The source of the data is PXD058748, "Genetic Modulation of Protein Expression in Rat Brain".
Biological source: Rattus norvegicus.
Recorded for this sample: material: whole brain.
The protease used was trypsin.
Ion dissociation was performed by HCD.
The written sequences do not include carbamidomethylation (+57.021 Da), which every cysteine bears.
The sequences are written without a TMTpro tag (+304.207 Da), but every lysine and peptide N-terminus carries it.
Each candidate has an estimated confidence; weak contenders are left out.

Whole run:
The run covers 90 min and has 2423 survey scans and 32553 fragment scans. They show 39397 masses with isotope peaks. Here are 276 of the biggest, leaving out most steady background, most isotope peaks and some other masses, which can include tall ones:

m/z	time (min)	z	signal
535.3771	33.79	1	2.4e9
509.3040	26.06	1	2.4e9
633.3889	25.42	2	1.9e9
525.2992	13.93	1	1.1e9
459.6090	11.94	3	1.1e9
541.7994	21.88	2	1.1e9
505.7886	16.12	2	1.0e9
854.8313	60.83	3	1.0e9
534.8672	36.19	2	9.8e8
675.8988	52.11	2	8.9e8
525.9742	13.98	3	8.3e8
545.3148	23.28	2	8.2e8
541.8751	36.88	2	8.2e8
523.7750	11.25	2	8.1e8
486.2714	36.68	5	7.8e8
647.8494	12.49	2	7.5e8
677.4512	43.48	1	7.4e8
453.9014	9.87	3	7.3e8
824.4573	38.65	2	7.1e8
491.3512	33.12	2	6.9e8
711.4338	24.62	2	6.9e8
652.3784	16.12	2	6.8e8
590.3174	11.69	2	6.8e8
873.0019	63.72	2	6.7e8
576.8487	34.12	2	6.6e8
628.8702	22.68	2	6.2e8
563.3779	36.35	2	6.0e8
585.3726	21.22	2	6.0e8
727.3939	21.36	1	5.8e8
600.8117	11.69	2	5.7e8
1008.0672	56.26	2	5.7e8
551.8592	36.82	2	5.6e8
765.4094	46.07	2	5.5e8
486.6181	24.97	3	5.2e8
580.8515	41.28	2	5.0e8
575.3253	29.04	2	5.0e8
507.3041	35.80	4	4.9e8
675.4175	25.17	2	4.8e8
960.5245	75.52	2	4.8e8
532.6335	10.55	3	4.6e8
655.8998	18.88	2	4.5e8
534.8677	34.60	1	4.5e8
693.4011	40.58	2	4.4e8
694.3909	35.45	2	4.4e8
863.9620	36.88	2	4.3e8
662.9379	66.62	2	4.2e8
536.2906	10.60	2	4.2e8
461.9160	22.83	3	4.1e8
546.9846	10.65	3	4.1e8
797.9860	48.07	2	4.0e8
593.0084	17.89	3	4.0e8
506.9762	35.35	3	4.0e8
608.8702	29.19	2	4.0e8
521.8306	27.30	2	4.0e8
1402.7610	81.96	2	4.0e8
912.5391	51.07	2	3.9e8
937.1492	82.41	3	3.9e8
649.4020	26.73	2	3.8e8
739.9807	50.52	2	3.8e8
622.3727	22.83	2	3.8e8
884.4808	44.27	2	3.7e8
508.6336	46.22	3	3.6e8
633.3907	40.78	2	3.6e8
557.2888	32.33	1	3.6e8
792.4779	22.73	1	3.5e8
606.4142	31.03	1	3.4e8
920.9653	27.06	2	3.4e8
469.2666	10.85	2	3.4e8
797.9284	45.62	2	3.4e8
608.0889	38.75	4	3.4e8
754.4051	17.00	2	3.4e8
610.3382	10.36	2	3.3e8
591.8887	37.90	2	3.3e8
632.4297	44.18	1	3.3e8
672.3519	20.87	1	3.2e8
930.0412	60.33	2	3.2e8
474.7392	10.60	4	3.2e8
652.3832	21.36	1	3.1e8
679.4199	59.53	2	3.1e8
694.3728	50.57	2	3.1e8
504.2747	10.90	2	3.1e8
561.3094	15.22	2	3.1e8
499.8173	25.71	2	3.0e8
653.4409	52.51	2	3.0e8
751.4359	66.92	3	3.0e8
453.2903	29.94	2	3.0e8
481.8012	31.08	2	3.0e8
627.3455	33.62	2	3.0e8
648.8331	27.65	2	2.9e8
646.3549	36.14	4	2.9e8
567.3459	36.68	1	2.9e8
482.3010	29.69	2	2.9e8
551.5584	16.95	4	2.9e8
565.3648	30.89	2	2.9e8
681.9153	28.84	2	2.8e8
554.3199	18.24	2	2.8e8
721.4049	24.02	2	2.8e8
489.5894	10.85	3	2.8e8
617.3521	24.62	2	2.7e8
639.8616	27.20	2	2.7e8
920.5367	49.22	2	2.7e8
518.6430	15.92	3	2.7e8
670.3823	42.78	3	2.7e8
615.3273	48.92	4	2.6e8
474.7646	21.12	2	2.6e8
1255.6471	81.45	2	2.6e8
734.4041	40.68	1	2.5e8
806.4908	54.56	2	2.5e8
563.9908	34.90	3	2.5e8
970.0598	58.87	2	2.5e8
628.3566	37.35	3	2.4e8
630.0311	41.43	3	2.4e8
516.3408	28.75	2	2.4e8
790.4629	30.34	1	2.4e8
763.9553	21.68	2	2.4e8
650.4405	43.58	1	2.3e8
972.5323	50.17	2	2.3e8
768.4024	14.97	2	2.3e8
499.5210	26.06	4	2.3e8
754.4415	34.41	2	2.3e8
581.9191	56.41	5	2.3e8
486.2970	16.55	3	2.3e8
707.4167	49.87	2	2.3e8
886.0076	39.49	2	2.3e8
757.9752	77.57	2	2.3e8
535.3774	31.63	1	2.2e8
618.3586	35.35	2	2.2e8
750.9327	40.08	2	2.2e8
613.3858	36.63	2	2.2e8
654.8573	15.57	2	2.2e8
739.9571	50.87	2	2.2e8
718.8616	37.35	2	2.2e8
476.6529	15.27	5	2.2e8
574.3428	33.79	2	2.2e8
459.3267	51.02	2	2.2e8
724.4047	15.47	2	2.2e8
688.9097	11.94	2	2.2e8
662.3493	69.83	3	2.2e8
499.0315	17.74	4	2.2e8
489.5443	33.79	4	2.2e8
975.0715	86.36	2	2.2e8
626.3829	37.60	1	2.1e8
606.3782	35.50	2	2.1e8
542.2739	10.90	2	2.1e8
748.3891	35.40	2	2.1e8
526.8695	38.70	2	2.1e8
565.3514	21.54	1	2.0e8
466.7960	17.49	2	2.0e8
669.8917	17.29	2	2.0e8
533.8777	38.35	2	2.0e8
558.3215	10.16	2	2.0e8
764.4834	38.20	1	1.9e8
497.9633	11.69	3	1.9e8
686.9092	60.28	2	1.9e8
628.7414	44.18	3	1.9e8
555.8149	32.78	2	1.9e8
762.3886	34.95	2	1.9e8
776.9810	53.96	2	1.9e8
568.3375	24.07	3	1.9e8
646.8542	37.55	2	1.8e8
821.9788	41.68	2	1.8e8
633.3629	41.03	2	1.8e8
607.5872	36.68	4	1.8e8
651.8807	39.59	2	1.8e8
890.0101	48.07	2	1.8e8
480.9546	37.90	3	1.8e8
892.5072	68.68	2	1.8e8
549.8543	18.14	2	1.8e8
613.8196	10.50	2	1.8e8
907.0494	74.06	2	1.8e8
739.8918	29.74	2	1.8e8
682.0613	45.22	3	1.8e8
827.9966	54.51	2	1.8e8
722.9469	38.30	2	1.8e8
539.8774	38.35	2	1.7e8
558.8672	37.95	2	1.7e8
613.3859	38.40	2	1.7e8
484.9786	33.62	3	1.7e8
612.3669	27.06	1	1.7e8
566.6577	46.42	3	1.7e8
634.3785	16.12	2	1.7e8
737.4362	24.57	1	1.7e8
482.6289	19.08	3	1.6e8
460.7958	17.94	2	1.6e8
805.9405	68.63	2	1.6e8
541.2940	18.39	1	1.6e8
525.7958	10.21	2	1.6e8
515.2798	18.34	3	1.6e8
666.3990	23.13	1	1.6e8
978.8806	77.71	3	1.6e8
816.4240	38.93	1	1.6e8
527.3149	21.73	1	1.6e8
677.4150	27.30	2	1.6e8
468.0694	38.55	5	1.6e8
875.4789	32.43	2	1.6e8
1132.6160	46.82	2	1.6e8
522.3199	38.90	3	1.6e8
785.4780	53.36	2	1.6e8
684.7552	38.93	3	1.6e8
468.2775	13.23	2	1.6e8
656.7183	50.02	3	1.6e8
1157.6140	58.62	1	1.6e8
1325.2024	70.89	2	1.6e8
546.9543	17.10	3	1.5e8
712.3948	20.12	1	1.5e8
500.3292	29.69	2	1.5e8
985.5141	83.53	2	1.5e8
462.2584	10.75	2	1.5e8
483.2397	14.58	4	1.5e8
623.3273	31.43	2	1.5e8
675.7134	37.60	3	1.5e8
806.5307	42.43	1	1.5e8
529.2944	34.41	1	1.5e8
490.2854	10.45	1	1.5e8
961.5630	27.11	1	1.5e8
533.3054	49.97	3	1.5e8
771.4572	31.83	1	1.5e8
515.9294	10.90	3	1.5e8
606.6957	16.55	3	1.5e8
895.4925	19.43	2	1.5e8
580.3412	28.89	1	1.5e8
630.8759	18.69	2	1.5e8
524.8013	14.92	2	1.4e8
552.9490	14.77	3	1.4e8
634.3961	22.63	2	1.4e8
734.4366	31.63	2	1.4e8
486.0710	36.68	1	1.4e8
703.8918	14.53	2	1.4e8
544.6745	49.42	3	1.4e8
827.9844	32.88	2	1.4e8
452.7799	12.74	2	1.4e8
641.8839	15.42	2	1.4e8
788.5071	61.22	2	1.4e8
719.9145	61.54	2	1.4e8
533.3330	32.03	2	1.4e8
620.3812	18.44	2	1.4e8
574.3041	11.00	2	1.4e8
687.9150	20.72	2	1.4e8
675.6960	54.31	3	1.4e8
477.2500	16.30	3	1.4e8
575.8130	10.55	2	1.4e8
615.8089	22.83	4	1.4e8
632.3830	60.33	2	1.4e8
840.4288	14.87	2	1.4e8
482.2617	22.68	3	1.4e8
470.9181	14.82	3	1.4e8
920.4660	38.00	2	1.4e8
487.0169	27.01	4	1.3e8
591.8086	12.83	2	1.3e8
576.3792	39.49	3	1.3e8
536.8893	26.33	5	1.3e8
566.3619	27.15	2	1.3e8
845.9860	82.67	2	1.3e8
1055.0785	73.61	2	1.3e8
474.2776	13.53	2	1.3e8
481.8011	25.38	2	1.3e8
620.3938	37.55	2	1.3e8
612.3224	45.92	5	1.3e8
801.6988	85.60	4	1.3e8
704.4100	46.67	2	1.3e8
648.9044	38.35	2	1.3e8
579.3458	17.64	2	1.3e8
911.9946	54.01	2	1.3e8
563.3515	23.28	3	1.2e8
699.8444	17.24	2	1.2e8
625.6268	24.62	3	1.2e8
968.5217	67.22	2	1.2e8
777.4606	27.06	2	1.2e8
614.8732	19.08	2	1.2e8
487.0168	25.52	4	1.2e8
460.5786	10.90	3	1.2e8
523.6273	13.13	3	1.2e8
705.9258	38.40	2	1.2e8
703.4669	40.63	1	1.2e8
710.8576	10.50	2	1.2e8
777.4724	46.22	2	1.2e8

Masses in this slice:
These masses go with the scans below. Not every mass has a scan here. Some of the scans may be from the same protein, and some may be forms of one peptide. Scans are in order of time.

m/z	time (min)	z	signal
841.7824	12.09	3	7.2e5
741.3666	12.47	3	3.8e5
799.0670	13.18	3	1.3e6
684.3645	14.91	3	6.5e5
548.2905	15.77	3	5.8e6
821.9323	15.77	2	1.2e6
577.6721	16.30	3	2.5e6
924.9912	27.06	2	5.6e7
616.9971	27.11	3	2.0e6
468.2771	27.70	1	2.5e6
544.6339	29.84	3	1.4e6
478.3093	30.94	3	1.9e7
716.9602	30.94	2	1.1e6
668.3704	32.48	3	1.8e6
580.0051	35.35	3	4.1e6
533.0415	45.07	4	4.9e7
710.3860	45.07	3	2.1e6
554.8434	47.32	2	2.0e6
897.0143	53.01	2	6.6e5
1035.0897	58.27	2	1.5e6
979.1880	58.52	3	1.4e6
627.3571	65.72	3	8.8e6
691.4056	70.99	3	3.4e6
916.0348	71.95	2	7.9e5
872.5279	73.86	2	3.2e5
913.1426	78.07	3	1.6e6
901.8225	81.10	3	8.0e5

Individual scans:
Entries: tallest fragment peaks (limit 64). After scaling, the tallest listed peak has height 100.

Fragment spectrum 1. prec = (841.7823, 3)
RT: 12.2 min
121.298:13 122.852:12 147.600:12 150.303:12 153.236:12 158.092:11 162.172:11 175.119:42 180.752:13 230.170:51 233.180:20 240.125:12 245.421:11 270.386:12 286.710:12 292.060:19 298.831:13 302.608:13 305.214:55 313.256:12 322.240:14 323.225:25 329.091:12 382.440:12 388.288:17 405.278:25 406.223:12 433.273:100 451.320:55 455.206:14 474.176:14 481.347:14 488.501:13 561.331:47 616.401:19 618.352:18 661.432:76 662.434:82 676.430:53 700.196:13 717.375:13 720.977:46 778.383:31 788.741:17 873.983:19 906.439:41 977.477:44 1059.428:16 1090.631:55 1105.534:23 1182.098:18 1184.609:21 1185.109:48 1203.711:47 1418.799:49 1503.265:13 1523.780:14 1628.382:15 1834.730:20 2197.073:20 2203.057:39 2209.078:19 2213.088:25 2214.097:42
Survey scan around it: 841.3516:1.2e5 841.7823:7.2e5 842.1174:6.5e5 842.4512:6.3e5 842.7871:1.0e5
First choice: QQGCQAQSQLGGGSRPQK
Match confidence: confident, 99%
Source protein: DNA-binding protein SMUBP-2 (Ighmbp2, Q9EQN5)
Peak assignments: 451.320 (y1), 676.430 (y3), 1090.631 (y8), 1203.711 (y9), 1418.799 (y11), 433.273 (b1), 561.331 (b2), 618.352 (b3), 778.383 (b4), 906.439 (b5), 977.477 (b6), 1105.534 (b7), 405.278 (a1), 474.176 (int. QGCQ), 305.214 (whole tag)

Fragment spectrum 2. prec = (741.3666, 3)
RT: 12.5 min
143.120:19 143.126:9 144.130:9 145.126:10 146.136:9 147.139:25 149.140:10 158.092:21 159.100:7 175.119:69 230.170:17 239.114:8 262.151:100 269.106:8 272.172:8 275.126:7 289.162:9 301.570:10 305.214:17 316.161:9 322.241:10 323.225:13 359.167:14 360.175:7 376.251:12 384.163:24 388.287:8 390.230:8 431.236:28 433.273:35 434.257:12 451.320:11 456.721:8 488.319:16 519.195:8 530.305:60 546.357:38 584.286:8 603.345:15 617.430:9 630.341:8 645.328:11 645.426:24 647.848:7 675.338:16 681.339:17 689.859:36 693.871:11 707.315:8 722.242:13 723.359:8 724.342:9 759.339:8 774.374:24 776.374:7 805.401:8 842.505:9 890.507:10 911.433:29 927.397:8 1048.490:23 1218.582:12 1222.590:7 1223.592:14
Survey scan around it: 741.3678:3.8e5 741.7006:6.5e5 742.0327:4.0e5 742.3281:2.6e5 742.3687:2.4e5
First choice: QLVMNHM[Oxidation]HHEDQQVR
Match confidence: fairly confident, 95%
Source protein: V-type proton ATPase subunit H (Atp6v1h, A0A8I5ZWI2)
Peak assignments: 175.119 (y1), 530.305 (y4), 645.328 (y5), 774.374 (y6), 911.433 (y7), 1048.490 (y8), 433.273 (b1), 546.357 (b2), 645.426 (b3), 890.507 (b5), 158.092 (y1-NH3), 617.430 (a3), 519.195 (int. HHED), 305.214 (whole tag)

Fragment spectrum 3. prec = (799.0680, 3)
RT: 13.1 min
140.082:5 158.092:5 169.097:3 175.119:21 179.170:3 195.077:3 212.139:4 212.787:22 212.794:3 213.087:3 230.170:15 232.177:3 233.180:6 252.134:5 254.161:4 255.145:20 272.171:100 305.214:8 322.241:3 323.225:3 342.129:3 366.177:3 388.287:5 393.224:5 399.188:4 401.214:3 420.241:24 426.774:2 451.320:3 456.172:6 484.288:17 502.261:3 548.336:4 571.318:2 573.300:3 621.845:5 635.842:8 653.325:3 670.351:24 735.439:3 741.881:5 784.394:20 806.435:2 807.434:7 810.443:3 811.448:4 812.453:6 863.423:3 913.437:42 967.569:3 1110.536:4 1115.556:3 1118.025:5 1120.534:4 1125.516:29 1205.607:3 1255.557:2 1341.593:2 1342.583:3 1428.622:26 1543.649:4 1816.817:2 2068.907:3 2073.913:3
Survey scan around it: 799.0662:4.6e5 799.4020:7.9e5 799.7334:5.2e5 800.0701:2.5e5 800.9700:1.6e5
First choice: DKDSSEPDENPATEPR
Match confidence: confident, 99%
Source protein: Hepatic and glial cell adhesion molecule (Hepacam, A0A8I6B3X3)
Peak assignments: 175.119 (y1), 272.171 (y2), 401.214 (y3), 502.261 (y4), 573.300 (y5), 670.351 (y6), 784.394 (y7), 913.437 (y8), 1125.516 (y10), 1341.593 (y12), 1428.622 (y13), 1543.649 (y14), 420.241 (b1), 426.774 (b2++), 967.569 (b3), 484.288 (b3++), 571.318 (b5++), 635.842 (b6++), 741.881 (b8++), 863.423 (b10++), 158.092 (y1-NH3), 254.161 (y2-H2O), 255.145 (y2-NH3), 653.325 (y6-NH3), 169.097 (int. PA), 213.087 (int. PD), 342.129 (int. EPD), 399.188 (int. PATE), 456.172 (int. PDEN), 548.336 (int. KD), 305.214 (whole tag)

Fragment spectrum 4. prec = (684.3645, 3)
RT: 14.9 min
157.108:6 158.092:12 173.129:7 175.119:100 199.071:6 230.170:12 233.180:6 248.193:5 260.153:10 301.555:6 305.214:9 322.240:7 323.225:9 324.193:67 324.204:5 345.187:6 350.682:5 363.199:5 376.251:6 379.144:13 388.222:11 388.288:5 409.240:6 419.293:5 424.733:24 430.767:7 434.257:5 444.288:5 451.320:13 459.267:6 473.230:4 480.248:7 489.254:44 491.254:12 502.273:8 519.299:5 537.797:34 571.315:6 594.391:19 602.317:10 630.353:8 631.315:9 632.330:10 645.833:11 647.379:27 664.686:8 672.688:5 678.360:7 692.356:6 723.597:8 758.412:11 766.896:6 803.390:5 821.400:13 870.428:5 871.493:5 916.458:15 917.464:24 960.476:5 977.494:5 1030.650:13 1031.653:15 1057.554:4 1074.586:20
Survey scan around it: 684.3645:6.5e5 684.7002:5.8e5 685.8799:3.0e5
First choice: RADQLADESLESTRR
Match confidence: confident, 99%
Source protein: Synaptosomal-associated protein 25 (Snap25, P60881)
Peak assignments: 175.119 (y1), 519.299 (y4), 260.153 (y4++), 424.733 (y7++), 977.494 (y8), 489.254 (y8++), 647.379 (b3), 324.193 (b3++), 388.222 (b4++), 1074.586 (b7), 537.797 (b7++), 602.317 (b8++), 645.833 (b9++), 766.896 (b11++), 157.108 (y1-H2O), 158.092 (y1-NH3), 502.273 (y4-NH3), 631.315 (y5-NH3), 960.476 (y8-NH3), 480.248 (y8-H2O++), 630.353 (b3-NH3), 758.412 (b4-NH3), 871.493 (b5-NH3), 1057.554 (b7-NH3), 678.360 (parent-H2O+++), 345.187 (int. STR), 305.214 (whole tag)

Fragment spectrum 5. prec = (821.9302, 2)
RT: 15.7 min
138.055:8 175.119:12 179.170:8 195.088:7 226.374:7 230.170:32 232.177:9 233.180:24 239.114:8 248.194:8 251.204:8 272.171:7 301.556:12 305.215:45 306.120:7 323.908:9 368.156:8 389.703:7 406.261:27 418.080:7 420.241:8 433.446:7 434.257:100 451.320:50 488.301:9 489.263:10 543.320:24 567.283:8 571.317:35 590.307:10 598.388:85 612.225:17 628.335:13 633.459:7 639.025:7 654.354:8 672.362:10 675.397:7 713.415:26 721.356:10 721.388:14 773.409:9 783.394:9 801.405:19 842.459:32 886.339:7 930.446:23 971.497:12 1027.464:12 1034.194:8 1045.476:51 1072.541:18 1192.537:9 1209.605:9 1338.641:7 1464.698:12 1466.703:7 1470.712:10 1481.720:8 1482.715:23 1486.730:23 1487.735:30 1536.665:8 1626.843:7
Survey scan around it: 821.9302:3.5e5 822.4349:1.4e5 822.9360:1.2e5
First choice: EHTEEDFK
Match confidence: confident, 99%
Source protein: Mitochondrial ribosomal protein L48 (Mrpl48, A0ABK0LPD6)
Peak assignments: 451.320 (y1), 598.388 (y2), 713.415 (y3), 842.459 (y4), 971.497 (y5), 1072.541 (y6), 1209.605 (y7), 434.257 (b1), 571.317 (b2), 672.362 (b3), 801.405 (b4), 930.446 (b5), 1045.476 (b6), 1192.537 (b7), 654.354 (b3-H2O), 783.394 (b4-H2O), 1027.464 (b6-H2O), 406.261 (a1), 543.320 (a2), 773.409 (a4), 239.114 (int. HT), 368.156 (int. HTE), 305.215 (whole tag)

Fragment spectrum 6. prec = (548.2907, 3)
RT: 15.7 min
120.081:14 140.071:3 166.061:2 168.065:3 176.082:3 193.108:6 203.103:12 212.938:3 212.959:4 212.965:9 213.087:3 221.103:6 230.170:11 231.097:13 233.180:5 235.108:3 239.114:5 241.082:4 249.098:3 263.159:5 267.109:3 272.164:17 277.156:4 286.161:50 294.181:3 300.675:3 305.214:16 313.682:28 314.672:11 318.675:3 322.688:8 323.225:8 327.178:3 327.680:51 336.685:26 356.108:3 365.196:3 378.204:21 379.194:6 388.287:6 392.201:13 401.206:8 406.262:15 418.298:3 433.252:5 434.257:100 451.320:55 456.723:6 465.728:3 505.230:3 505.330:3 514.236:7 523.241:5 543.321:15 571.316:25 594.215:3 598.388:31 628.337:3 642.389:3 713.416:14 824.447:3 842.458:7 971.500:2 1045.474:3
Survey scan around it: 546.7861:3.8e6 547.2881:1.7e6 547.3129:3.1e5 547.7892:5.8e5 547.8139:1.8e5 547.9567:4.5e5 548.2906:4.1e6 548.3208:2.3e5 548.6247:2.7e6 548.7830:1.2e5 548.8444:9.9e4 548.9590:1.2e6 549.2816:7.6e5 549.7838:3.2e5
Same neutral mass as scan 5, at another charge and at about the same time. The peaks in common include that scan's b1, b2, b6, y1, y2, y3, y4 and y5.
First choice: EHTEEDFK
Match confidence: confident, 99%
Source protein: Mitochondrial ribosomal protein L48 (Mrpl48, A0ABK0LPD6)
Peak assignments: 451.320 (y1), 598.388 (y2), 713.416 (y3), 842.458 (y4), 971.500 (y5), 434.257 (b1), 571.316 (b2), 286.161 (b2++), 336.685 (b3++), 401.206 (b4++), 465.728 (b5++), 1045.474 (b6), 523.241 (b6++), 824.447 (y4-H2O), 277.156 (b2-H2O++), 327.680 (b3-H2O++), 392.201 (b4-H2O++), 456.723 (b5-H2O++), 514.236 (b6-H2O++), 406.262 (a1), 543.321 (a2), 203.103 (int. TE-CO), 213.087 (int. TE-H2O), 221.103 (int. HT-H2O), 231.097 (int. TE), 239.114 (int. HT), 120.081 (F immonium), 305.214 (whole tag)

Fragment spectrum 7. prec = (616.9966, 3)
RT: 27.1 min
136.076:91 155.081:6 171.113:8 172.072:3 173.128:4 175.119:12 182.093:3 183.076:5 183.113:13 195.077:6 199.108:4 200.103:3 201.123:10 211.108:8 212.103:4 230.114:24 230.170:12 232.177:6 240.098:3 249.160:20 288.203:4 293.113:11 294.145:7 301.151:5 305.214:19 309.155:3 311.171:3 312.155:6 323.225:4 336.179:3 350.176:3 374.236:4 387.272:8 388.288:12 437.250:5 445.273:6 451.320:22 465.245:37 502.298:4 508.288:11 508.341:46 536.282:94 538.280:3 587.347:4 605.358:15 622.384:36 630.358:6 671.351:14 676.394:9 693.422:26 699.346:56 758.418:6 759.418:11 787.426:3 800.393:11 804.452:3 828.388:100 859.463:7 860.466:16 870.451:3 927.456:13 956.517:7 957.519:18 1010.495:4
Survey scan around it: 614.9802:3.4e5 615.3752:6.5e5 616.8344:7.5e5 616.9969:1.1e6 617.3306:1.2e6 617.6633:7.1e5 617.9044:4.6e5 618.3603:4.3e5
First choice: CAYEVTQANGK
Match confidence: confident, 99%
Source protein: Syntaxin-binding protein 1 (Stxbp1, P61765)
Peak assignments: 451.320 (y1), 508.341 (y2), 622.384 (y3), 693.422 (y4), 465.245 (b1), 536.282 (b2), 699.346 (b3), 828.388 (b4), 927.456 (b5), 605.358 (y3-NH3), 676.394 (y4-NH3), 804.452 (y5-NH3), 502.298 (y7-H2O++), 1010.495 (b6-H2O), 437.250 (a1), 508.288 (a2), 671.351 (a3), 800.393 (a4), 172.072 (int. NG), 173.128 (int. VT-CO), 183.113 (int. VT-H2O), 200.103 (int. QA), 201.123 (int. VT), 212.103 (int. TQ-H2O), 230.114 (int. TQ), 293.113 (int. YE), 301.151 (int. TQA), 136.076 (Y immonium), 305.214 (whole tag)

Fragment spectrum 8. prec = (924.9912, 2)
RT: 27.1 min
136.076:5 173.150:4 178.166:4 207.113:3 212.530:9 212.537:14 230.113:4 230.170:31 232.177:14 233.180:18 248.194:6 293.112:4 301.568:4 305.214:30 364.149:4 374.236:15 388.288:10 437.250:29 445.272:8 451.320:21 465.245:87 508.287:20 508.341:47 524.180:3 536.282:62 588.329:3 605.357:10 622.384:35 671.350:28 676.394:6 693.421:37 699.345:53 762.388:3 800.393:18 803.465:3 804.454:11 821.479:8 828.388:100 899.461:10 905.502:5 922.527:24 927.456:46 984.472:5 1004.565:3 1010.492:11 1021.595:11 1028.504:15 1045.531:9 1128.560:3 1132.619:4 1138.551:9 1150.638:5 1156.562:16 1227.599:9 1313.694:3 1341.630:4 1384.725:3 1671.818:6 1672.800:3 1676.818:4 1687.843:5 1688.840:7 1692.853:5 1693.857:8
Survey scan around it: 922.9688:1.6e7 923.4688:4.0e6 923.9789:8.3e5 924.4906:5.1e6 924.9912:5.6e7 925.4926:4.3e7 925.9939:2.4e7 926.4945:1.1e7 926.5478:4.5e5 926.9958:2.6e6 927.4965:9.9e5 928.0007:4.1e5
The same neutral mass as scan 7, at another charge and at about the same time. Shared peaks include scan 7's b2, b3, b4, b5, y1, y2, y3 and y4.
First choice: CAYEVTQANGK
Match confidence: confident, 99%
Source protein: Syntaxin-binding protein 1 (Stxbp1, P61765)
Peak assignments: 451.320 (y1), 508.341 (y2), 622.384 (y3), 693.421 (y4), 821.479 (y5), 922.527 (y6), 1021.595 (y7), 1150.638 (y8), 1313.694 (y9), 465.245 (b1), 536.282 (b2), 699.345 (b3), 828.388 (b4), 927.456 (b5), 1028.504 (b6), 1156.562 (b7), 1227.599 (b8), 605.357 (y3-NH3), 676.394 (y4-NH3), 804.454 (y5-NH3), 905.502 (y6-NH3), 1004.565 (y7-NH3), 1132.619 (y8-H2O), 1010.492 (b6-H2O), 1138.551 (b7-H2O), 437.250 (a1), 508.287 (a2), 671.350 (a3), 800.393 (a4), 899.461 (a5), 1128.560 (a7), 230.113 (int. TQ), 293.112 (int. YE), 364.149 (int. AYE), 136.076 (Y immonium), 305.214 (whole tag)

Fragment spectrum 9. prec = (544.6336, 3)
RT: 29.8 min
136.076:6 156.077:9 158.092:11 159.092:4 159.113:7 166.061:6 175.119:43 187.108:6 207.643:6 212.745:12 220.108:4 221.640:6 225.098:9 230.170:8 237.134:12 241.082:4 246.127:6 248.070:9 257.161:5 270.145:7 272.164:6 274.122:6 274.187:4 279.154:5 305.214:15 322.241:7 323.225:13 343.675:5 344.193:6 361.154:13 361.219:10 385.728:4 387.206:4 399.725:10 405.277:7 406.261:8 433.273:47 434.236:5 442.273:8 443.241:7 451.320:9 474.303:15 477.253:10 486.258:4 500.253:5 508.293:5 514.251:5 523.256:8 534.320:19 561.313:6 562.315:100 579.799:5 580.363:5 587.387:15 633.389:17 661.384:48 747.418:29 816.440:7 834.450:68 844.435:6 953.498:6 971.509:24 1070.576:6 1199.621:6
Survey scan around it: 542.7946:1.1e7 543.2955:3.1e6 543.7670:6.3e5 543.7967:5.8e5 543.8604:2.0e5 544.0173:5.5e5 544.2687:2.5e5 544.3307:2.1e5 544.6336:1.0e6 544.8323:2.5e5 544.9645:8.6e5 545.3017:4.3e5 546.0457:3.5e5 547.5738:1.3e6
First choice: QEVHSCLLSVR
Match confidence: confident, 99%
Source protein: C-Maf-inducing protein (Cmip, A0A0G2JYB9)
Peak assignments: 175.119 (y1), 274.187 (y2), 361.219 (y3), 474.303 (y4), 587.387 (y5), 747.418 (y6), 834.450 (y7), 971.509 (y8), 486.258 (y8++), 1070.576 (y9), 1199.621 (y10), 433.273 (b1), 562.315 (b2), 661.384 (b3), 399.725 (b4++), 443.241 (b5++), 523.256 (b6++), 579.799 (b7++), 158.092 (y1-NH3), 257.161 (y2-NH3), 344.193 (y3-NH3), 816.440 (y7-H2O), 953.498 (y8-H2O), 477.253 (y8-H2O++), 434.236 (b5-H2O++), 514.251 (b6-H2O++), 405.277 (a1), 534.320 (a2), 633.389 (a3), 159.113 (int. SV-CO), 187.108 (int. SV), 225.098 (int. HS), 237.134 (int. VH), 246.127 (int. CL-CO), 248.070 (int. SC), 274.122 (int. CL), 361.154 (int. SCL), 387.206 (int. CLL), 305.214 (whole tag)

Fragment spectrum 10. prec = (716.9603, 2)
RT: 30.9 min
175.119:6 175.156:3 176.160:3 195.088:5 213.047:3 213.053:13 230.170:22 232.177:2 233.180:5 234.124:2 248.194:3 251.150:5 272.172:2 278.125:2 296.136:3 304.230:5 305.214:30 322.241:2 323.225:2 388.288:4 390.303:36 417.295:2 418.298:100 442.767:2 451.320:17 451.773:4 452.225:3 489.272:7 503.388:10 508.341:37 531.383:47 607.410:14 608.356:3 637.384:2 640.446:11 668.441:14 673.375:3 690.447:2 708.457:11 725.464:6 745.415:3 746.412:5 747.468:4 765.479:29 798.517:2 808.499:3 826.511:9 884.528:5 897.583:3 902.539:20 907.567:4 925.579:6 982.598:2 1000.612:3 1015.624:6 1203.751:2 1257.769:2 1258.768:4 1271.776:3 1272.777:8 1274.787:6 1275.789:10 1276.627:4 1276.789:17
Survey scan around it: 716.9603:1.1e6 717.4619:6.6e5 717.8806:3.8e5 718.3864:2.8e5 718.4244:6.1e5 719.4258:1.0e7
First choice: LIHGTVGK
Match confidence: confident, 99%
Source protein: Hepatic and glial cell adhesion molecule (Hepacam, A0A8I6B3X3)
Peak assignments: 451.320 (y1), 508.341 (y2), 607.410 (y3), 708.457 (y4), 765.479 (y5), 902.539 (y6), 451.773 (y6++), 1015.624 (y7), 418.298 (b1), 531.383 (b2), 668.441 (b3), 725.464 (b4), 826.511 (b5), 925.579 (b6), 982.598 (b7), 690.447 (y4-H2O), 747.468 (y5-H2O), 884.528 (y6-H2O), 442.767 (y6-H2O++), 808.499 (b5-H2O), 907.567 (b6-H2O), 390.303 (a1), 503.388 (a2), 640.446 (a3), 798.517 (a5), 897.583 (a6), 195.088 (int. HG), 251.150 (int. IH), 278.125 (int. HGT-H2O), 296.136 (int. HGT), 305.214 (whole tag)

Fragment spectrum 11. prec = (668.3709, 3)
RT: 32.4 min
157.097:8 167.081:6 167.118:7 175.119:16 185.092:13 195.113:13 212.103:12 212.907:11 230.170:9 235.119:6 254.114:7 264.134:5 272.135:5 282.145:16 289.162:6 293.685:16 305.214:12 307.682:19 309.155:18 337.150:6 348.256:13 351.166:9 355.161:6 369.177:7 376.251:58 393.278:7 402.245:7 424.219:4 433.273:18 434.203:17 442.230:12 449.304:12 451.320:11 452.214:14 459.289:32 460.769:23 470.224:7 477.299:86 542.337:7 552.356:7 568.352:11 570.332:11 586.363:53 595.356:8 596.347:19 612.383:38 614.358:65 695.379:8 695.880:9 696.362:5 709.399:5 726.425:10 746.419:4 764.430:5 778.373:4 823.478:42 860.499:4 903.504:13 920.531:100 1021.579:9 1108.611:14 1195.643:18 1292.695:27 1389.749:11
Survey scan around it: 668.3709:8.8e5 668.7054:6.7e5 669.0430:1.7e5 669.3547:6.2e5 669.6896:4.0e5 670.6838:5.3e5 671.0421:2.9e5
First choice: ATHPPSSTPPNPLLNR
Match confidence: confident, 99%
Source protein: Voltage-dependent L-type calcium channel subunit beta-1 (Cacnb1, A0A0G2K4U4)
Peak assignments: 175.119 (y1), 289.162 (y2), 402.245 (y3), 612.383 (y5), 726.425 (y6), 823.478 (y7), 920.531 (y8), 460.769 (y8++), 1021.579 (y9), 1108.611 (y10), 1195.643 (y11), 1292.695 (y12), 1389.749 (y13), 695.379 (y13++), 376.251 (b1), 477.299 (b2), 614.358 (b3), 307.682 (b3++), 696.362 (b11++), 272.135 (y2-NH3), 595.356 (y5-NH3), 709.399 (y6-NH3), 903.504 (y8-NH3), 459.289 (b2-H2O), 596.347 (b3-H2O), 348.256 (a1), 449.304 (a2), 586.363 (a3), 157.097 (int. PS-CO), 167.081 (int. PS-H2O), 167.118 (int. PP-CO), 185.092 (int. PS), 195.113 (int. PP), 212.103 (int. PN), 235.119 (int. HP), 264.134 (int. PPS-H2O), 282.145 (int. PPS), 309.155 (int. PPN), 369.177 (int. PPSS), 470.224 (int. PPSST), 305.214 (whole tag), 695.880 (y13++ isotope)

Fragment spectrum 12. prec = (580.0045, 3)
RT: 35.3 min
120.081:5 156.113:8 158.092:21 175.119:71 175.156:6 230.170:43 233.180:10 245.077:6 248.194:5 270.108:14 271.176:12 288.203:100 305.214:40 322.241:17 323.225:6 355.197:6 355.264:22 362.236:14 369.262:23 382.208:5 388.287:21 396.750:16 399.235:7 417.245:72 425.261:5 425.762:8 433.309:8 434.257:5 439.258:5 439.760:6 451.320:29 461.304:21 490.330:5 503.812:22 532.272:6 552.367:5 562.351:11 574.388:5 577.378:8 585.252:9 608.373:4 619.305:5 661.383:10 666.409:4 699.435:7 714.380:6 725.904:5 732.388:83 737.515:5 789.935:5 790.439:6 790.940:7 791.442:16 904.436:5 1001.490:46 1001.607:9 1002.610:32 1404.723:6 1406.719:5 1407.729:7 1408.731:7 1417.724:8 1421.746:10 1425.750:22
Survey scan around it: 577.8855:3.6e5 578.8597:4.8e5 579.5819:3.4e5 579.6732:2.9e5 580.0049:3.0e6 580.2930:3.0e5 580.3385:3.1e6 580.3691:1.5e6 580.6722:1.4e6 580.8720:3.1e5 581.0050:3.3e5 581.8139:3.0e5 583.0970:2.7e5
First choice: KPGDLSDELR
Match confidence: confident, 99%
Source protein: Splicing factor 3b, subunit 2 (Predicted), isoform CRA_a (Sf3b2, A6HZ38)
Peak assignments: 175.119 (y1), 288.203 (y2), 417.245 (y3), 532.272 (y4), 619.305 (y5), 732.388 (y6), 904.436 (y8), 1001.490 (y9), 737.515 (b1), 369.262 (b1++), 503.812 (b4++), 661.383 (b7++), 725.904 (b8++), 158.092 (y1-NH3), 271.176 (y2-NH3), 399.235 (y3-H2O), 714.380 (y6-H2O), 245.077 (int. DE), 270.108 (int. PGD), 585.252 (int. PGDLSD), 305.214 (whole tag)

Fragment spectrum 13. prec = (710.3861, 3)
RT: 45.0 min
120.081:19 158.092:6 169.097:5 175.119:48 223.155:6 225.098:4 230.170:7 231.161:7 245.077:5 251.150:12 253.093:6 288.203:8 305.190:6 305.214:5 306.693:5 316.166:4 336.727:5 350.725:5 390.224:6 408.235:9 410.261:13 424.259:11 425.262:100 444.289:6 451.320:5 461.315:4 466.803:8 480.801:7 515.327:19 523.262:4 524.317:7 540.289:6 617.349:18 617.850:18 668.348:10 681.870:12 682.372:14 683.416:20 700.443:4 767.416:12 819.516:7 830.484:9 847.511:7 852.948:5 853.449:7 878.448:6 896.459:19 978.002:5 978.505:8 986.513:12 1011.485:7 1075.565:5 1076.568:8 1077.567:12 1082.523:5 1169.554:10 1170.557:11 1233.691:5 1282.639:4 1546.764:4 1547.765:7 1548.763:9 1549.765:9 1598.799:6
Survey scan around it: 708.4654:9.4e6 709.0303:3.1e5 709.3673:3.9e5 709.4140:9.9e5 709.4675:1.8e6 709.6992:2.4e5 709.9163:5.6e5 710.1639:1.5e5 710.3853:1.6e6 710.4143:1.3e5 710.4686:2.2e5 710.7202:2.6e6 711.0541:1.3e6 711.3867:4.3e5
First choice: RAPAFLSADEVQDHLR
Match confidence: confident, 99%
Source protein: Ketimine reductase mu-crystallin (Crym, Q9QYU4)
Peak assignments: 175.119 (y1), 288.203 (y2), 425.262 (y3), 540.289 (y4), 668.348 (y5), 767.416 (y6), 896.459 (y7), 1011.485 (y8), 1082.523 (y9), 1169.554 (y10), 1282.639 (y11), 461.315 (b1), 231.161 (b1++), 700.443 (b4), 350.725 (b4++), 847.511 (b5), 424.259 (b5++), 480.801 (b6++), 524.317 (b7++), 1233.691 (b9), 617.349 (b9++), 681.870 (b10++), 852.948 (b13++), 158.092 (y1-NH3), 408.235 (y3-NH3), 523.262 (y4-NH3), 878.448 (y7-H2O), 515.327 (b2-NH3), 306.693 (b3-NH3++), 683.416 (b4-NH3), 830.484 (b5-NH3), 819.516 (a5), 169.097 (int. AP), 223.155 (int. HL-CO), 225.098 (int. DH-CO), 245.077 (int. DE), 251.150 (int. HL), 253.093 (int. DH), 316.166 (int. PAF), 120.081 (F immonium), 305.214 (whole tag), 617.850 (b9++ isotope), 682.372 (b10++ isotope), 853.449 (b13++ isotope), 1170.557 (y10 isotope)

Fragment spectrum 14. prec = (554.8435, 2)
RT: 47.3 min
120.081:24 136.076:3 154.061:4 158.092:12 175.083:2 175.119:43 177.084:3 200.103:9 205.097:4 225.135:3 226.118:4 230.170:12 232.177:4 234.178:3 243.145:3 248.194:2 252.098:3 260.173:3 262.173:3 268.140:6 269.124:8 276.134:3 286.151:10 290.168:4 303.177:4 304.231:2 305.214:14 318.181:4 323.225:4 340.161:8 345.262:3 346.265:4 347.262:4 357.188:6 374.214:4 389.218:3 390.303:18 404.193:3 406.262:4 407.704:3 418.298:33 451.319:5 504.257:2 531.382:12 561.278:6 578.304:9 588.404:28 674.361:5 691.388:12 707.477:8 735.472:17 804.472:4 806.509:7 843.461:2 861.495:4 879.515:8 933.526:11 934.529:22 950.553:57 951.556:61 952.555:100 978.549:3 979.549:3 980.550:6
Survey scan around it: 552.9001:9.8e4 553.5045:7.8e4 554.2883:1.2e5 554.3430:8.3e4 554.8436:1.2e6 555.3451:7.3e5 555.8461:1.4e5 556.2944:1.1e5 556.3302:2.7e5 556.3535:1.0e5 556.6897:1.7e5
First choice: LIGFAQR
Match confidence: fairly confident, 85%
Other possibilities: other [doubtful, 15%]
Source protein: H(+)/Cl(-) exchange transporter 4 (Clcn4, P51794)
Peak assignments: 175.119 (y1), 303.177 (y2), 374.214 (y3), 578.304 (y5), 691.388 (y6), 418.298 (b1), 531.382 (b2), 588.404 (b3), 735.472 (b4), 806.509 (b5), 158.092 (y1-NH3), 286.151 (y2-NH3), 357.188 (y3-NH3), 504.257 (y4-NH3), 561.278 (y5-NH3), 674.361 (y6-NH3), 390.303 (a1), 707.477 (a4), 276.134 (int. GFA), 318.181 (int. IGF), 389.218 (int. IGFA), 404.193 (int. GFAQ), 120.081 (F immonium), 305.214 (whole tag)

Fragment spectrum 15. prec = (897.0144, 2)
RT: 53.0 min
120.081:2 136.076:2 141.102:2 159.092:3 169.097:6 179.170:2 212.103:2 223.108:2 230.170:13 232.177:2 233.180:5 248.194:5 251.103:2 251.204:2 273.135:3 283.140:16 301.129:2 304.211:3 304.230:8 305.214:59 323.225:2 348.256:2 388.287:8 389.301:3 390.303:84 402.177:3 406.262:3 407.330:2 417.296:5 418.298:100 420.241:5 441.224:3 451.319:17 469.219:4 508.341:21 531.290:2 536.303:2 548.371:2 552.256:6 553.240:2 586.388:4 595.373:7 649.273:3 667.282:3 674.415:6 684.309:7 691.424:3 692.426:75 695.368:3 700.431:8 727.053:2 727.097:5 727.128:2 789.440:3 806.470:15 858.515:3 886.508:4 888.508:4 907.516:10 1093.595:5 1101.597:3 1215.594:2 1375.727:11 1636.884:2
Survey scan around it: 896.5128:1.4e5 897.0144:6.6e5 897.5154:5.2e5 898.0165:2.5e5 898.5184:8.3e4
First choice: IPANWTNPSGK
Match confidence: confident, 99%
Source protein: Tripeptidyl-peptidase 2 (Tpp2, Q64560)
Peak assignments: 451.319 (y1), 508.341 (y2), 595.373 (y3), 692.426 (y4), 806.470 (y5), 907.516 (y6), 1093.595 (y7), 1375.727 (y10), 418.298 (b1), 586.388 (b3), 700.431 (b4), 886.508 (b5), 1101.597 (b7), 674.415 (y4-H2O), 789.440 (y5-NH3), 390.303 (a1), 858.515 (a5), 888.508 (parent-NH3++), 141.102 (int. PA-CO), 169.097 (int. PA), 212.103 (int. NP), 273.135 (int. NW-CO), 283.140 (int. PAN), 301.129 (int. NW), 402.177 (int. NWT), 469.219 (int. PANW), 684.309 (int. PANWTN), 159.092 (W immonium), 305.214 (whole tag)

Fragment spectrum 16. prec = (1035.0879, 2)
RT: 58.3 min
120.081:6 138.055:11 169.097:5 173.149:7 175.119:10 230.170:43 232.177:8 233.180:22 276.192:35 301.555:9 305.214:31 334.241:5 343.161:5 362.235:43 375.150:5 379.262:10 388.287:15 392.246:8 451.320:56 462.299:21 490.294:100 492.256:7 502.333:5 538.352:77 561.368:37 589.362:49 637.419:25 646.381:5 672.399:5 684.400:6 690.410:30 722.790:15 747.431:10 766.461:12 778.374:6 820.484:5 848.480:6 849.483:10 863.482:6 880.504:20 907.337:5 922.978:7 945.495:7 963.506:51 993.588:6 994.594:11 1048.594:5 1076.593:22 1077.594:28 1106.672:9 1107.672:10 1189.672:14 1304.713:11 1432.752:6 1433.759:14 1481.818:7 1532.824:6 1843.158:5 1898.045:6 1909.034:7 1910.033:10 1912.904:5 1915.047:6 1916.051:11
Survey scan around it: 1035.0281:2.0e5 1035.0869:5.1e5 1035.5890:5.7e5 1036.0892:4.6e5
First choice: GQVTGTDLINEVSK
Match confidence: confident, 99%
Source protein: Sterol-4-alpha-carboxylate 3-dehydrogenase, decarboxylating (Nsdhl, Q5PPL3)
Peak assignments: 451.320 (y1), 538.352 (y2), 637.419 (y3), 766.461 (y4), 880.504 (y5), 993.588 (y6), 1106.672 (y7), 362.235 (b1), 490.294 (b2), 589.362 (b3), 690.410 (b4), 747.431 (b5), 848.480 (b6), 963.506 (b7), 1076.593 (b8), 1189.672 (b9), 1432.752 (b11), 863.482 (y5-NH3), 672.399 (b4-H2O), 945.495 (b7-H2O), 334.241 (a1), 462.299 (a2), 561.368 (a3), 820.484 (a6), 1048.594 (a8), 343.161 (int. NEV), 375.150 (int. TGTD), 305.214 (whole tag), 1077.594 (b8 isotope), 1107.672 (y7 isotope)

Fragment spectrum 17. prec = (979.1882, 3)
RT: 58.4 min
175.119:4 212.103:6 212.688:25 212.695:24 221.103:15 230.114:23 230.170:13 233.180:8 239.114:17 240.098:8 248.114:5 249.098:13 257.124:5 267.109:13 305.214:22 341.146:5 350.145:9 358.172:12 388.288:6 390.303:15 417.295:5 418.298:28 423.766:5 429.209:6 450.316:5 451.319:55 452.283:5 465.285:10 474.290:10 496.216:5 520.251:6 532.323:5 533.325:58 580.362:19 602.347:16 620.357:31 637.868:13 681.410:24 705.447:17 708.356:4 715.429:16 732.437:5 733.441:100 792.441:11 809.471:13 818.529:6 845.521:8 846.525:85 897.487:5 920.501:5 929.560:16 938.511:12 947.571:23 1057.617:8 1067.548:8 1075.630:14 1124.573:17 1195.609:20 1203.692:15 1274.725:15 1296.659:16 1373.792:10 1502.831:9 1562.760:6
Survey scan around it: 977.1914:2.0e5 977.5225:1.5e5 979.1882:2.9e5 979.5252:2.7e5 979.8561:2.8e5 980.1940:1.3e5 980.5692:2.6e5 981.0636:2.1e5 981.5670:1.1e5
First choice: IDSLITQQAVEHTAGEEQTEK
Match confidence: confident, 99%
Source protein: ArfGAP with RhoGAP domain, ankyrin repeat and PH domain 2 (Arap2, A0ABK0LIB6)
Peak assignments: 451.319 (y1), 580.362 (y2), 681.410 (y3), 809.471 (y4), 938.511 (y5), 1067.548 (y6), 1124.573 (y7), 1195.609 (y8), 1296.659 (y9), 1562.760 (y11), 418.298 (b1), 533.325 (b2), 620.357 (b3), 733.441 (b4), 846.525 (b5), 947.571 (b6), 1075.630 (b7), 1203.692 (b8), 1274.725 (b9), 1373.792 (b10), 1502.831 (b11), 792.441 (y4-NH3), 920.501 (y5-H2O), 708.356 (y10-H2O++), 602.347 (b3-H2O), 715.429 (b4-H2O), 929.560 (b6-H2O), 1057.617 (b7-H2O), 897.487 (b14-H2O++), 390.303 (a1), 705.447 (a4), 818.529 (a5), 212.103 (int. TQ-H2O), 221.103 (int. HT-H2O), 230.114 (int. TQ), 239.114 (int. HT), 249.098 (int. EH-H2O), 257.124 (int. QQ), 267.109 (int. EH), 358.172 (int. TQQ), 429.209 (int. TQQA), 305.214 (whole tag)

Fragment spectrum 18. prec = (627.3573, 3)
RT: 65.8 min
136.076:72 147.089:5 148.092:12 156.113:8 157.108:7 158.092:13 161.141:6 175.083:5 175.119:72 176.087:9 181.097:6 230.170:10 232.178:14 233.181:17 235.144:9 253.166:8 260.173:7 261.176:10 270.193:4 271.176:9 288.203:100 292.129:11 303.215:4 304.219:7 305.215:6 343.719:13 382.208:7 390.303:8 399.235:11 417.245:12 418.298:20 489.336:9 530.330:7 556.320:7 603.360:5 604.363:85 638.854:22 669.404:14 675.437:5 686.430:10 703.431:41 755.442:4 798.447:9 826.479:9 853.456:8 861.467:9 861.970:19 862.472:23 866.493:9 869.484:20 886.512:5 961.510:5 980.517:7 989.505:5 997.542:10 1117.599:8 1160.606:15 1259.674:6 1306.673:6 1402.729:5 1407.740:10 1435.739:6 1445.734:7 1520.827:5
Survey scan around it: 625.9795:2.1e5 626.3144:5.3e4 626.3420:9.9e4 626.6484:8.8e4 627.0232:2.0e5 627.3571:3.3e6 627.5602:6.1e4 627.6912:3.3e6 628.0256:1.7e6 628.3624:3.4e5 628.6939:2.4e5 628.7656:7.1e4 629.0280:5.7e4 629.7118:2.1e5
First choice: LADVYQAELRELR
Match confidence: confident, 99%
Source protein: Glial fibrillary acidic protein (Gfap, P47819)
Peak assignments: 175.119 (y1), 288.203 (y2), 417.245 (y3), 686.430 (y5), 343.719 (y5++), 886.512 (y7), 638.854 (y10++), 418.298 (b1), 489.336 (b2), 604.363 (b3), 703.431 (b4), 866.493 (b5), 157.108 (y1-H2O), 158.092 (y1-NH3), 270.193 (y2-H2O), 271.176 (y2-NH3), 399.235 (y3-H2O), 556.320 (y4-NH3), 669.404 (y5-NH3), 798.447 (y6-NH3), 869.484 (y7-NH3), 997.542 (y8-NH3), 1160.606 (y9-NH3), 1259.674 (y10-NH3), 1445.734 (y12-NH3), 390.303 (a1), 675.437 (a4), 292.129 (int. YQ), 136.076 (Y immonium), 305.215 (whole tag)

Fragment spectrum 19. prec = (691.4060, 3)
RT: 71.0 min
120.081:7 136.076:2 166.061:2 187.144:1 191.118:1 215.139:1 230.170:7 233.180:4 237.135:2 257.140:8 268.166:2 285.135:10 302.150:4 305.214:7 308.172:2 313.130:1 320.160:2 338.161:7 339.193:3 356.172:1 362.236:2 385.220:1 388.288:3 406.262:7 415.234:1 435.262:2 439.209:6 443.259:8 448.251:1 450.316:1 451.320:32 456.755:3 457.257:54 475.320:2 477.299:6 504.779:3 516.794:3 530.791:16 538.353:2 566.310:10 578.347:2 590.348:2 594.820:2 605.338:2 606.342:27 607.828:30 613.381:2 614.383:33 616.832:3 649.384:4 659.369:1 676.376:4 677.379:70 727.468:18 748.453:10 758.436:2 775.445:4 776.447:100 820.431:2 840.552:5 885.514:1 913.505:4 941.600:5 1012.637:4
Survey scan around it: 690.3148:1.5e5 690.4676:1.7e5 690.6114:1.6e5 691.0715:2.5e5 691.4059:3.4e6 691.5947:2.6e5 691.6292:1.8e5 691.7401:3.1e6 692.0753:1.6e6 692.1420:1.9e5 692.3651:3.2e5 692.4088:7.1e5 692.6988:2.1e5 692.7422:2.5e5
First choice: TAEAVHFATLLYK
Match confidence: confident, 99%
Source protein: Ankyrin 1 (Ank1, A0A8I5ZJ94)
Peak assignments: 451.320 (y1), 614.383 (y2), 727.468 (y3), 840.552 (y4), 941.600 (y5), 1012.637 (y6), 406.262 (b1), 477.299 (b2), 606.342 (b3), 677.379 (b4), 776.447 (b5), 913.505 (b6), 457.257 (b6++), 530.791 (b7++), 566.310 (b8++), 616.832 (b9++), 659.369 (b4-H2O), 758.436 (b5-H2O), 448.251 (b6-H2O++), 607.828 (b9-H2O++), 578.347 (a3), 649.384 (a4), 748.453 (a5), 885.514 (a6), 187.144 (int. TL-CO), 215.139 (int. TL), 237.135 (int. VH), 257.140 (int. HF-CO), 285.135 (int. HF), 302.150 (int. FAT-H2O), 308.172 (int. AVH), 320.160 (int. FAT), 356.172 (int. HFA), 120.081 (F immonium), 136.076 (Y immonium), 305.214 (whole tag)

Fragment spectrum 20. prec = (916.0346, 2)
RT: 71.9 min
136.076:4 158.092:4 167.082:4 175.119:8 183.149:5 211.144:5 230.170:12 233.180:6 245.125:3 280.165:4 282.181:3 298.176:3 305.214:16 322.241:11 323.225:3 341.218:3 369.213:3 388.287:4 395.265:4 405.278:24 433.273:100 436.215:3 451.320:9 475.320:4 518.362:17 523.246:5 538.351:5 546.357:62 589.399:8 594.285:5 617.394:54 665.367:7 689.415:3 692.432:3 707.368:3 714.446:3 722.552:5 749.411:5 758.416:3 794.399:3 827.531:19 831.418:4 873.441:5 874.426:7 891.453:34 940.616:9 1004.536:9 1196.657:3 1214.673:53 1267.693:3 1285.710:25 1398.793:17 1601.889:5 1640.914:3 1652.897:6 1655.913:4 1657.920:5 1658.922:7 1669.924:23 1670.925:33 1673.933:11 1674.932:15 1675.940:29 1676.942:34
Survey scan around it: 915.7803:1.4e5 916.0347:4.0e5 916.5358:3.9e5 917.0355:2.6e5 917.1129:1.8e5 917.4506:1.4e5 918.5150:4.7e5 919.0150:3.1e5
First choice: QLAPLLPSLASSSSR
Match confidence: confident, 99%
Source protein: Heterogeneous nuclear ribonucleoprotein D-like (Hnrnpdl, A0A0G2KAZ7)
Peak assignments: 175.119 (y1), 436.215 (y4), 523.246 (y5), 594.285 (y6), 707.368 (y7), 794.399 (y8), 891.453 (y9), 1004.536 (y10), 1214.673 (y12), 1285.710 (y13), 1398.793 (y14), 433.273 (b1), 546.357 (b2), 617.394 (b3), 714.446 (b4), 827.531 (b5), 940.616 (b6), 158.092 (y1-NH3), 245.125 (y2-NH3), 873.441 (y9-H2O), 874.426 (y9-NH3), 1196.657 (y12-H2O), 1267.693 (y13-H2O), 405.278 (a1), 518.362 (a2), 589.399 (a3), 183.149 (int. PL-CO), 211.144 (int. PL), 280.165 (int. LPS-H2O), 282.181 (int. LAP), 298.176 (int. LPS), 369.213 (int. PSLA), 395.265 (int. LAPL), 305.214 (whole tag)

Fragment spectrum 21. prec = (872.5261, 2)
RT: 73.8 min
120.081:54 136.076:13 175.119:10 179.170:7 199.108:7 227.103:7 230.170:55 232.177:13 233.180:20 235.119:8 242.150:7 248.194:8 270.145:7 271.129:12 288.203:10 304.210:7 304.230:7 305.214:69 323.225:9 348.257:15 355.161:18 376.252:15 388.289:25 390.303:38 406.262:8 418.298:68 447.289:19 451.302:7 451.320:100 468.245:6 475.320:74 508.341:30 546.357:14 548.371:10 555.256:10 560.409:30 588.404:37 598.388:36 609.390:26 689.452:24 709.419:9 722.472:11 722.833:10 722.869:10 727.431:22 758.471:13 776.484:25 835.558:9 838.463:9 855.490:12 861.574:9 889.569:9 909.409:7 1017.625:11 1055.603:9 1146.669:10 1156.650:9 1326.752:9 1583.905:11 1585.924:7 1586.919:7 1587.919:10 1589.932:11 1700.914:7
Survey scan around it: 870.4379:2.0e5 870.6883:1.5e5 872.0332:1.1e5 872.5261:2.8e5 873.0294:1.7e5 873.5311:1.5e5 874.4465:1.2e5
First choice: LGITSLQEFK
Match confidence: confident, 99%
Source protein: Tumor protein D52 (Tpd52, A0ABK0LBP7)
Peak assignments: 451.320 (y1), 598.388 (y2), 727.431 (y3), 855.490 (y4), 1055.603 (y6), 1156.650 (y7), 1326.752 (y9), 418.298 (b1), 475.320 (b2), 588.404 (b3), 689.452 (b4), 776.484 (b5), 889.569 (b6), 1017.625 (b7), 1146.669 (b8), 709.419 (y3-H2O), 838.463 (y4-NH3), 758.471 (b5-H2O), 390.303 (a1), 560.409 (a3), 861.574 (a6), 242.150 (int. LQ), 120.081 (F immonium), 305.214 (whole tag)

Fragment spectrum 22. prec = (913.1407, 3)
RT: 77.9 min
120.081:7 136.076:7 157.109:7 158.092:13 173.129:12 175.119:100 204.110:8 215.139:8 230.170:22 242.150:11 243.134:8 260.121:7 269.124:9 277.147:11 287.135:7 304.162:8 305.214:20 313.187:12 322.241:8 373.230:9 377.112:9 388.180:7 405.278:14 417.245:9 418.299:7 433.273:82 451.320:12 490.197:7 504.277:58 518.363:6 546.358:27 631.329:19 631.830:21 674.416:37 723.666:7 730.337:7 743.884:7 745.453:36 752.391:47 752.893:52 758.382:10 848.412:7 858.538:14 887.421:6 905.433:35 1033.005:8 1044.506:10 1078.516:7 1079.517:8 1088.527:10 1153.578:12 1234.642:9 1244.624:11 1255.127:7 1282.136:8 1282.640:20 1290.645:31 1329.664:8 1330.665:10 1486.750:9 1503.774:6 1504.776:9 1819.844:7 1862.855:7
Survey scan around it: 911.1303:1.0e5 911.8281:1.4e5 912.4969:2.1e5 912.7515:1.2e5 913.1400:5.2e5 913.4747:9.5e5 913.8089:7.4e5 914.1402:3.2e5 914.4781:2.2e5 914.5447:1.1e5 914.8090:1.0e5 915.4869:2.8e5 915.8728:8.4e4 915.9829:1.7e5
First choice: QLQALTCDLESLRGTNESLER
Match confidence: confident, 99%
Source protein: Glial fibrillary acidic protein (Gfap, P47819)
Peak assignments: 175.119 (y1), 304.162 (y2), 417.245 (y3), 504.277 (y4), 848.412 (y7), 905.433 (y8), 631.329 (y11++), 1503.774 (y13), 752.391 (y13++), 433.273 (b1), 546.358 (b2), 674.416 (b3), 745.453 (b4), 858.538 (b5), 1234.642 (b8), 157.109 (y1-H2O), 158.092 (y1-NH3), 287.135 (y2-NH3), 730.337 (y6-NH3), 887.421 (y8-H2O), 1044.506 (y9-NH3), 1244.624 (y11-NH3), 1486.750 (y13-NH3), 743.884 (y13-NH3++), 1862.855 (y16-NH3), 405.278 (a1), 518.363 (a2), 215.139 (int. LT), 242.150 (int. LQ), 243.134 (int. LE), 313.187 (int. LQA), 377.112 (int. TCD), 490.197 (int. LTCD), 305.214 (whole tag), 631.830 (y11++ isotope), 752.893 (y13++ isotope), 1504.776 (y13 isotope)

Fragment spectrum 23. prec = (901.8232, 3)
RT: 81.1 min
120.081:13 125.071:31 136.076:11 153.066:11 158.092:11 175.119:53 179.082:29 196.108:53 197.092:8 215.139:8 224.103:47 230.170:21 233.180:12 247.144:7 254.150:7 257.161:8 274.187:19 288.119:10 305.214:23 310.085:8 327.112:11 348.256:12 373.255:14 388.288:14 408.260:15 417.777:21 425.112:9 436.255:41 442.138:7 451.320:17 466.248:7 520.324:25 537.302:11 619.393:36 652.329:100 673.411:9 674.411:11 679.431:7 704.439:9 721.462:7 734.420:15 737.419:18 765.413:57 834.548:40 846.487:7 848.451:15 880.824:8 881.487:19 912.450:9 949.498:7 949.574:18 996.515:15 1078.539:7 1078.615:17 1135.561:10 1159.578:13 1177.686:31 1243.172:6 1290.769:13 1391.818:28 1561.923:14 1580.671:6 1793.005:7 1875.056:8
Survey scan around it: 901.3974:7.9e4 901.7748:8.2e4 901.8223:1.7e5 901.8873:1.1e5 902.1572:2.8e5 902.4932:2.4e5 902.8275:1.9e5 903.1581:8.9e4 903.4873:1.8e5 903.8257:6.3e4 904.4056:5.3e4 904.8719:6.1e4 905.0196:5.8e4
First choice: MTDIM[Oxidation]TEGITIVEDINKR
Match confidence: confident, 99%
Source protein: Syntaxin-binding protein 1 (Stxbp1, P61765)
Peak assignments: 175.119 (y1), 721.462 (y3), 834.548 (y4), 417.777 (y4++), 949.574 (y5), 1078.615 (y6), 1177.686 (y7), 1290.769 (y8), 1391.818 (y9), 1561.923 (y11), 436.255 (b1), 537.302 (b2), 652.329 (b3), 765.413 (b4), 912.450 (b5), 158.092 (y1-NH3), 704.439 (y3-NH3), 1875.056 (y14-CH4SO), 848.451 (b5-CH4SO), 949.498 (b6-CH4SO), 1078.539 (b7-CH4SO), 1135.561 (b8-CH4SO), 408.260 (a1), 737.419 (a4), 215.139 (int. IT), 288.119 (int. TEG), 305.214 (whole tag)

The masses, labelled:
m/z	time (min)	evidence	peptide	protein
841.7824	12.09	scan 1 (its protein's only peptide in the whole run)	QQGCQAQSQLGGGSRPQK	Ighmbp2 (rests on one peptide)
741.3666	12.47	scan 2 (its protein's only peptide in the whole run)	QLVMNHM[Oxidation]HHEDQQVR	Atp6v1h (rests on one peptide)
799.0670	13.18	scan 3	DKDSSEPDENPATEPR	Hepacam
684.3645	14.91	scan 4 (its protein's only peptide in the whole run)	RADQLADESLESTRR	Snap25 (rests on one peptide)
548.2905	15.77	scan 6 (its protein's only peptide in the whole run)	EHTEEDFK	Mrpl48 (rests on one peptide)
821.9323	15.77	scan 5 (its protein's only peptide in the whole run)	EHTEEDFK	Mrpl48 (rests on one peptide)
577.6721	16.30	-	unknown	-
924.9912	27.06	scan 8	CAYEVTQANGK	Stxbp1
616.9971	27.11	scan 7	CAYEVTQANGK	Stxbp1
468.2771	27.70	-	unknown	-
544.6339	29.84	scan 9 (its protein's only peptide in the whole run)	QEVHSCLLSVR	Cmip (rests on one peptide)
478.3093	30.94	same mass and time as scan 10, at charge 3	LIHGTVGK	Hepacam
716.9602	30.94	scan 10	LIHGTVGK	Hepacam
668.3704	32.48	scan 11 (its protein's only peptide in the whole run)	ATHPPSSTPPNPLLNR	Cacnb1 (rests on one peptide)
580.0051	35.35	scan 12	KPGDLSDELR	Sf3b2
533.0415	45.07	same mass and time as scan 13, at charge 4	RAPAFLSADEVQDHLR	Crym
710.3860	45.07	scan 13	RAPAFLSADEVQDHLR	Crym
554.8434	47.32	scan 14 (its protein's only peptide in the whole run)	LIGFAQR	Clcn4 (rests on one peptide)
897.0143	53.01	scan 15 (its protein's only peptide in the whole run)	IPANWTNPSGK	Tpp2 (rests on one peptide)
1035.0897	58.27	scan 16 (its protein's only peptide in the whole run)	GQVTGTDLINEVSK	Nsdhl (rests on one peptide)
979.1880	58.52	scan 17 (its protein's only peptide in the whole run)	IDSLITQQAVEHTAGEEQTEK	Arap2 (rests on one peptide)
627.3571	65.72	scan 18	LADVYQAELRELR	Gfap
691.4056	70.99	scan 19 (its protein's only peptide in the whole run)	TAEAVHFATLLYK	Ank1 (rests on one peptide)
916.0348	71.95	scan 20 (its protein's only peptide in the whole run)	QLAPLLPSLASSSSR	Hnrnpdl (rests on one peptide)
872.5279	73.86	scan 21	LGITSLQEFK	Tpd52
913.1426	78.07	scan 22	QLQALTCDLESLRGTNESLER	Gfap
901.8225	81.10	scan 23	MTDIM[Oxidation]TEGITIVEDINKR	Stxbp1

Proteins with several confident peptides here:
- Scans 3 and 10: 2 peptides of Hepatic and glial cell adhesion molecule (Hepacam, A0A8I6B3X3). These scans cover residues 42-49 and 317-332 of its 418 residues.
- Scans 7, 8 and 23: 2 peptides of Syntaxin-binding protein 1 (Stxbp1, P61765). These scans cover residues 47-64 and 552-562 of its 594 residues.
- Scans 18 and 22: 2 peptides of Glial fibrillary acidic protein (Gfap, P47819). These scans cover residues 110-122 and 286-306 of its 430 residues.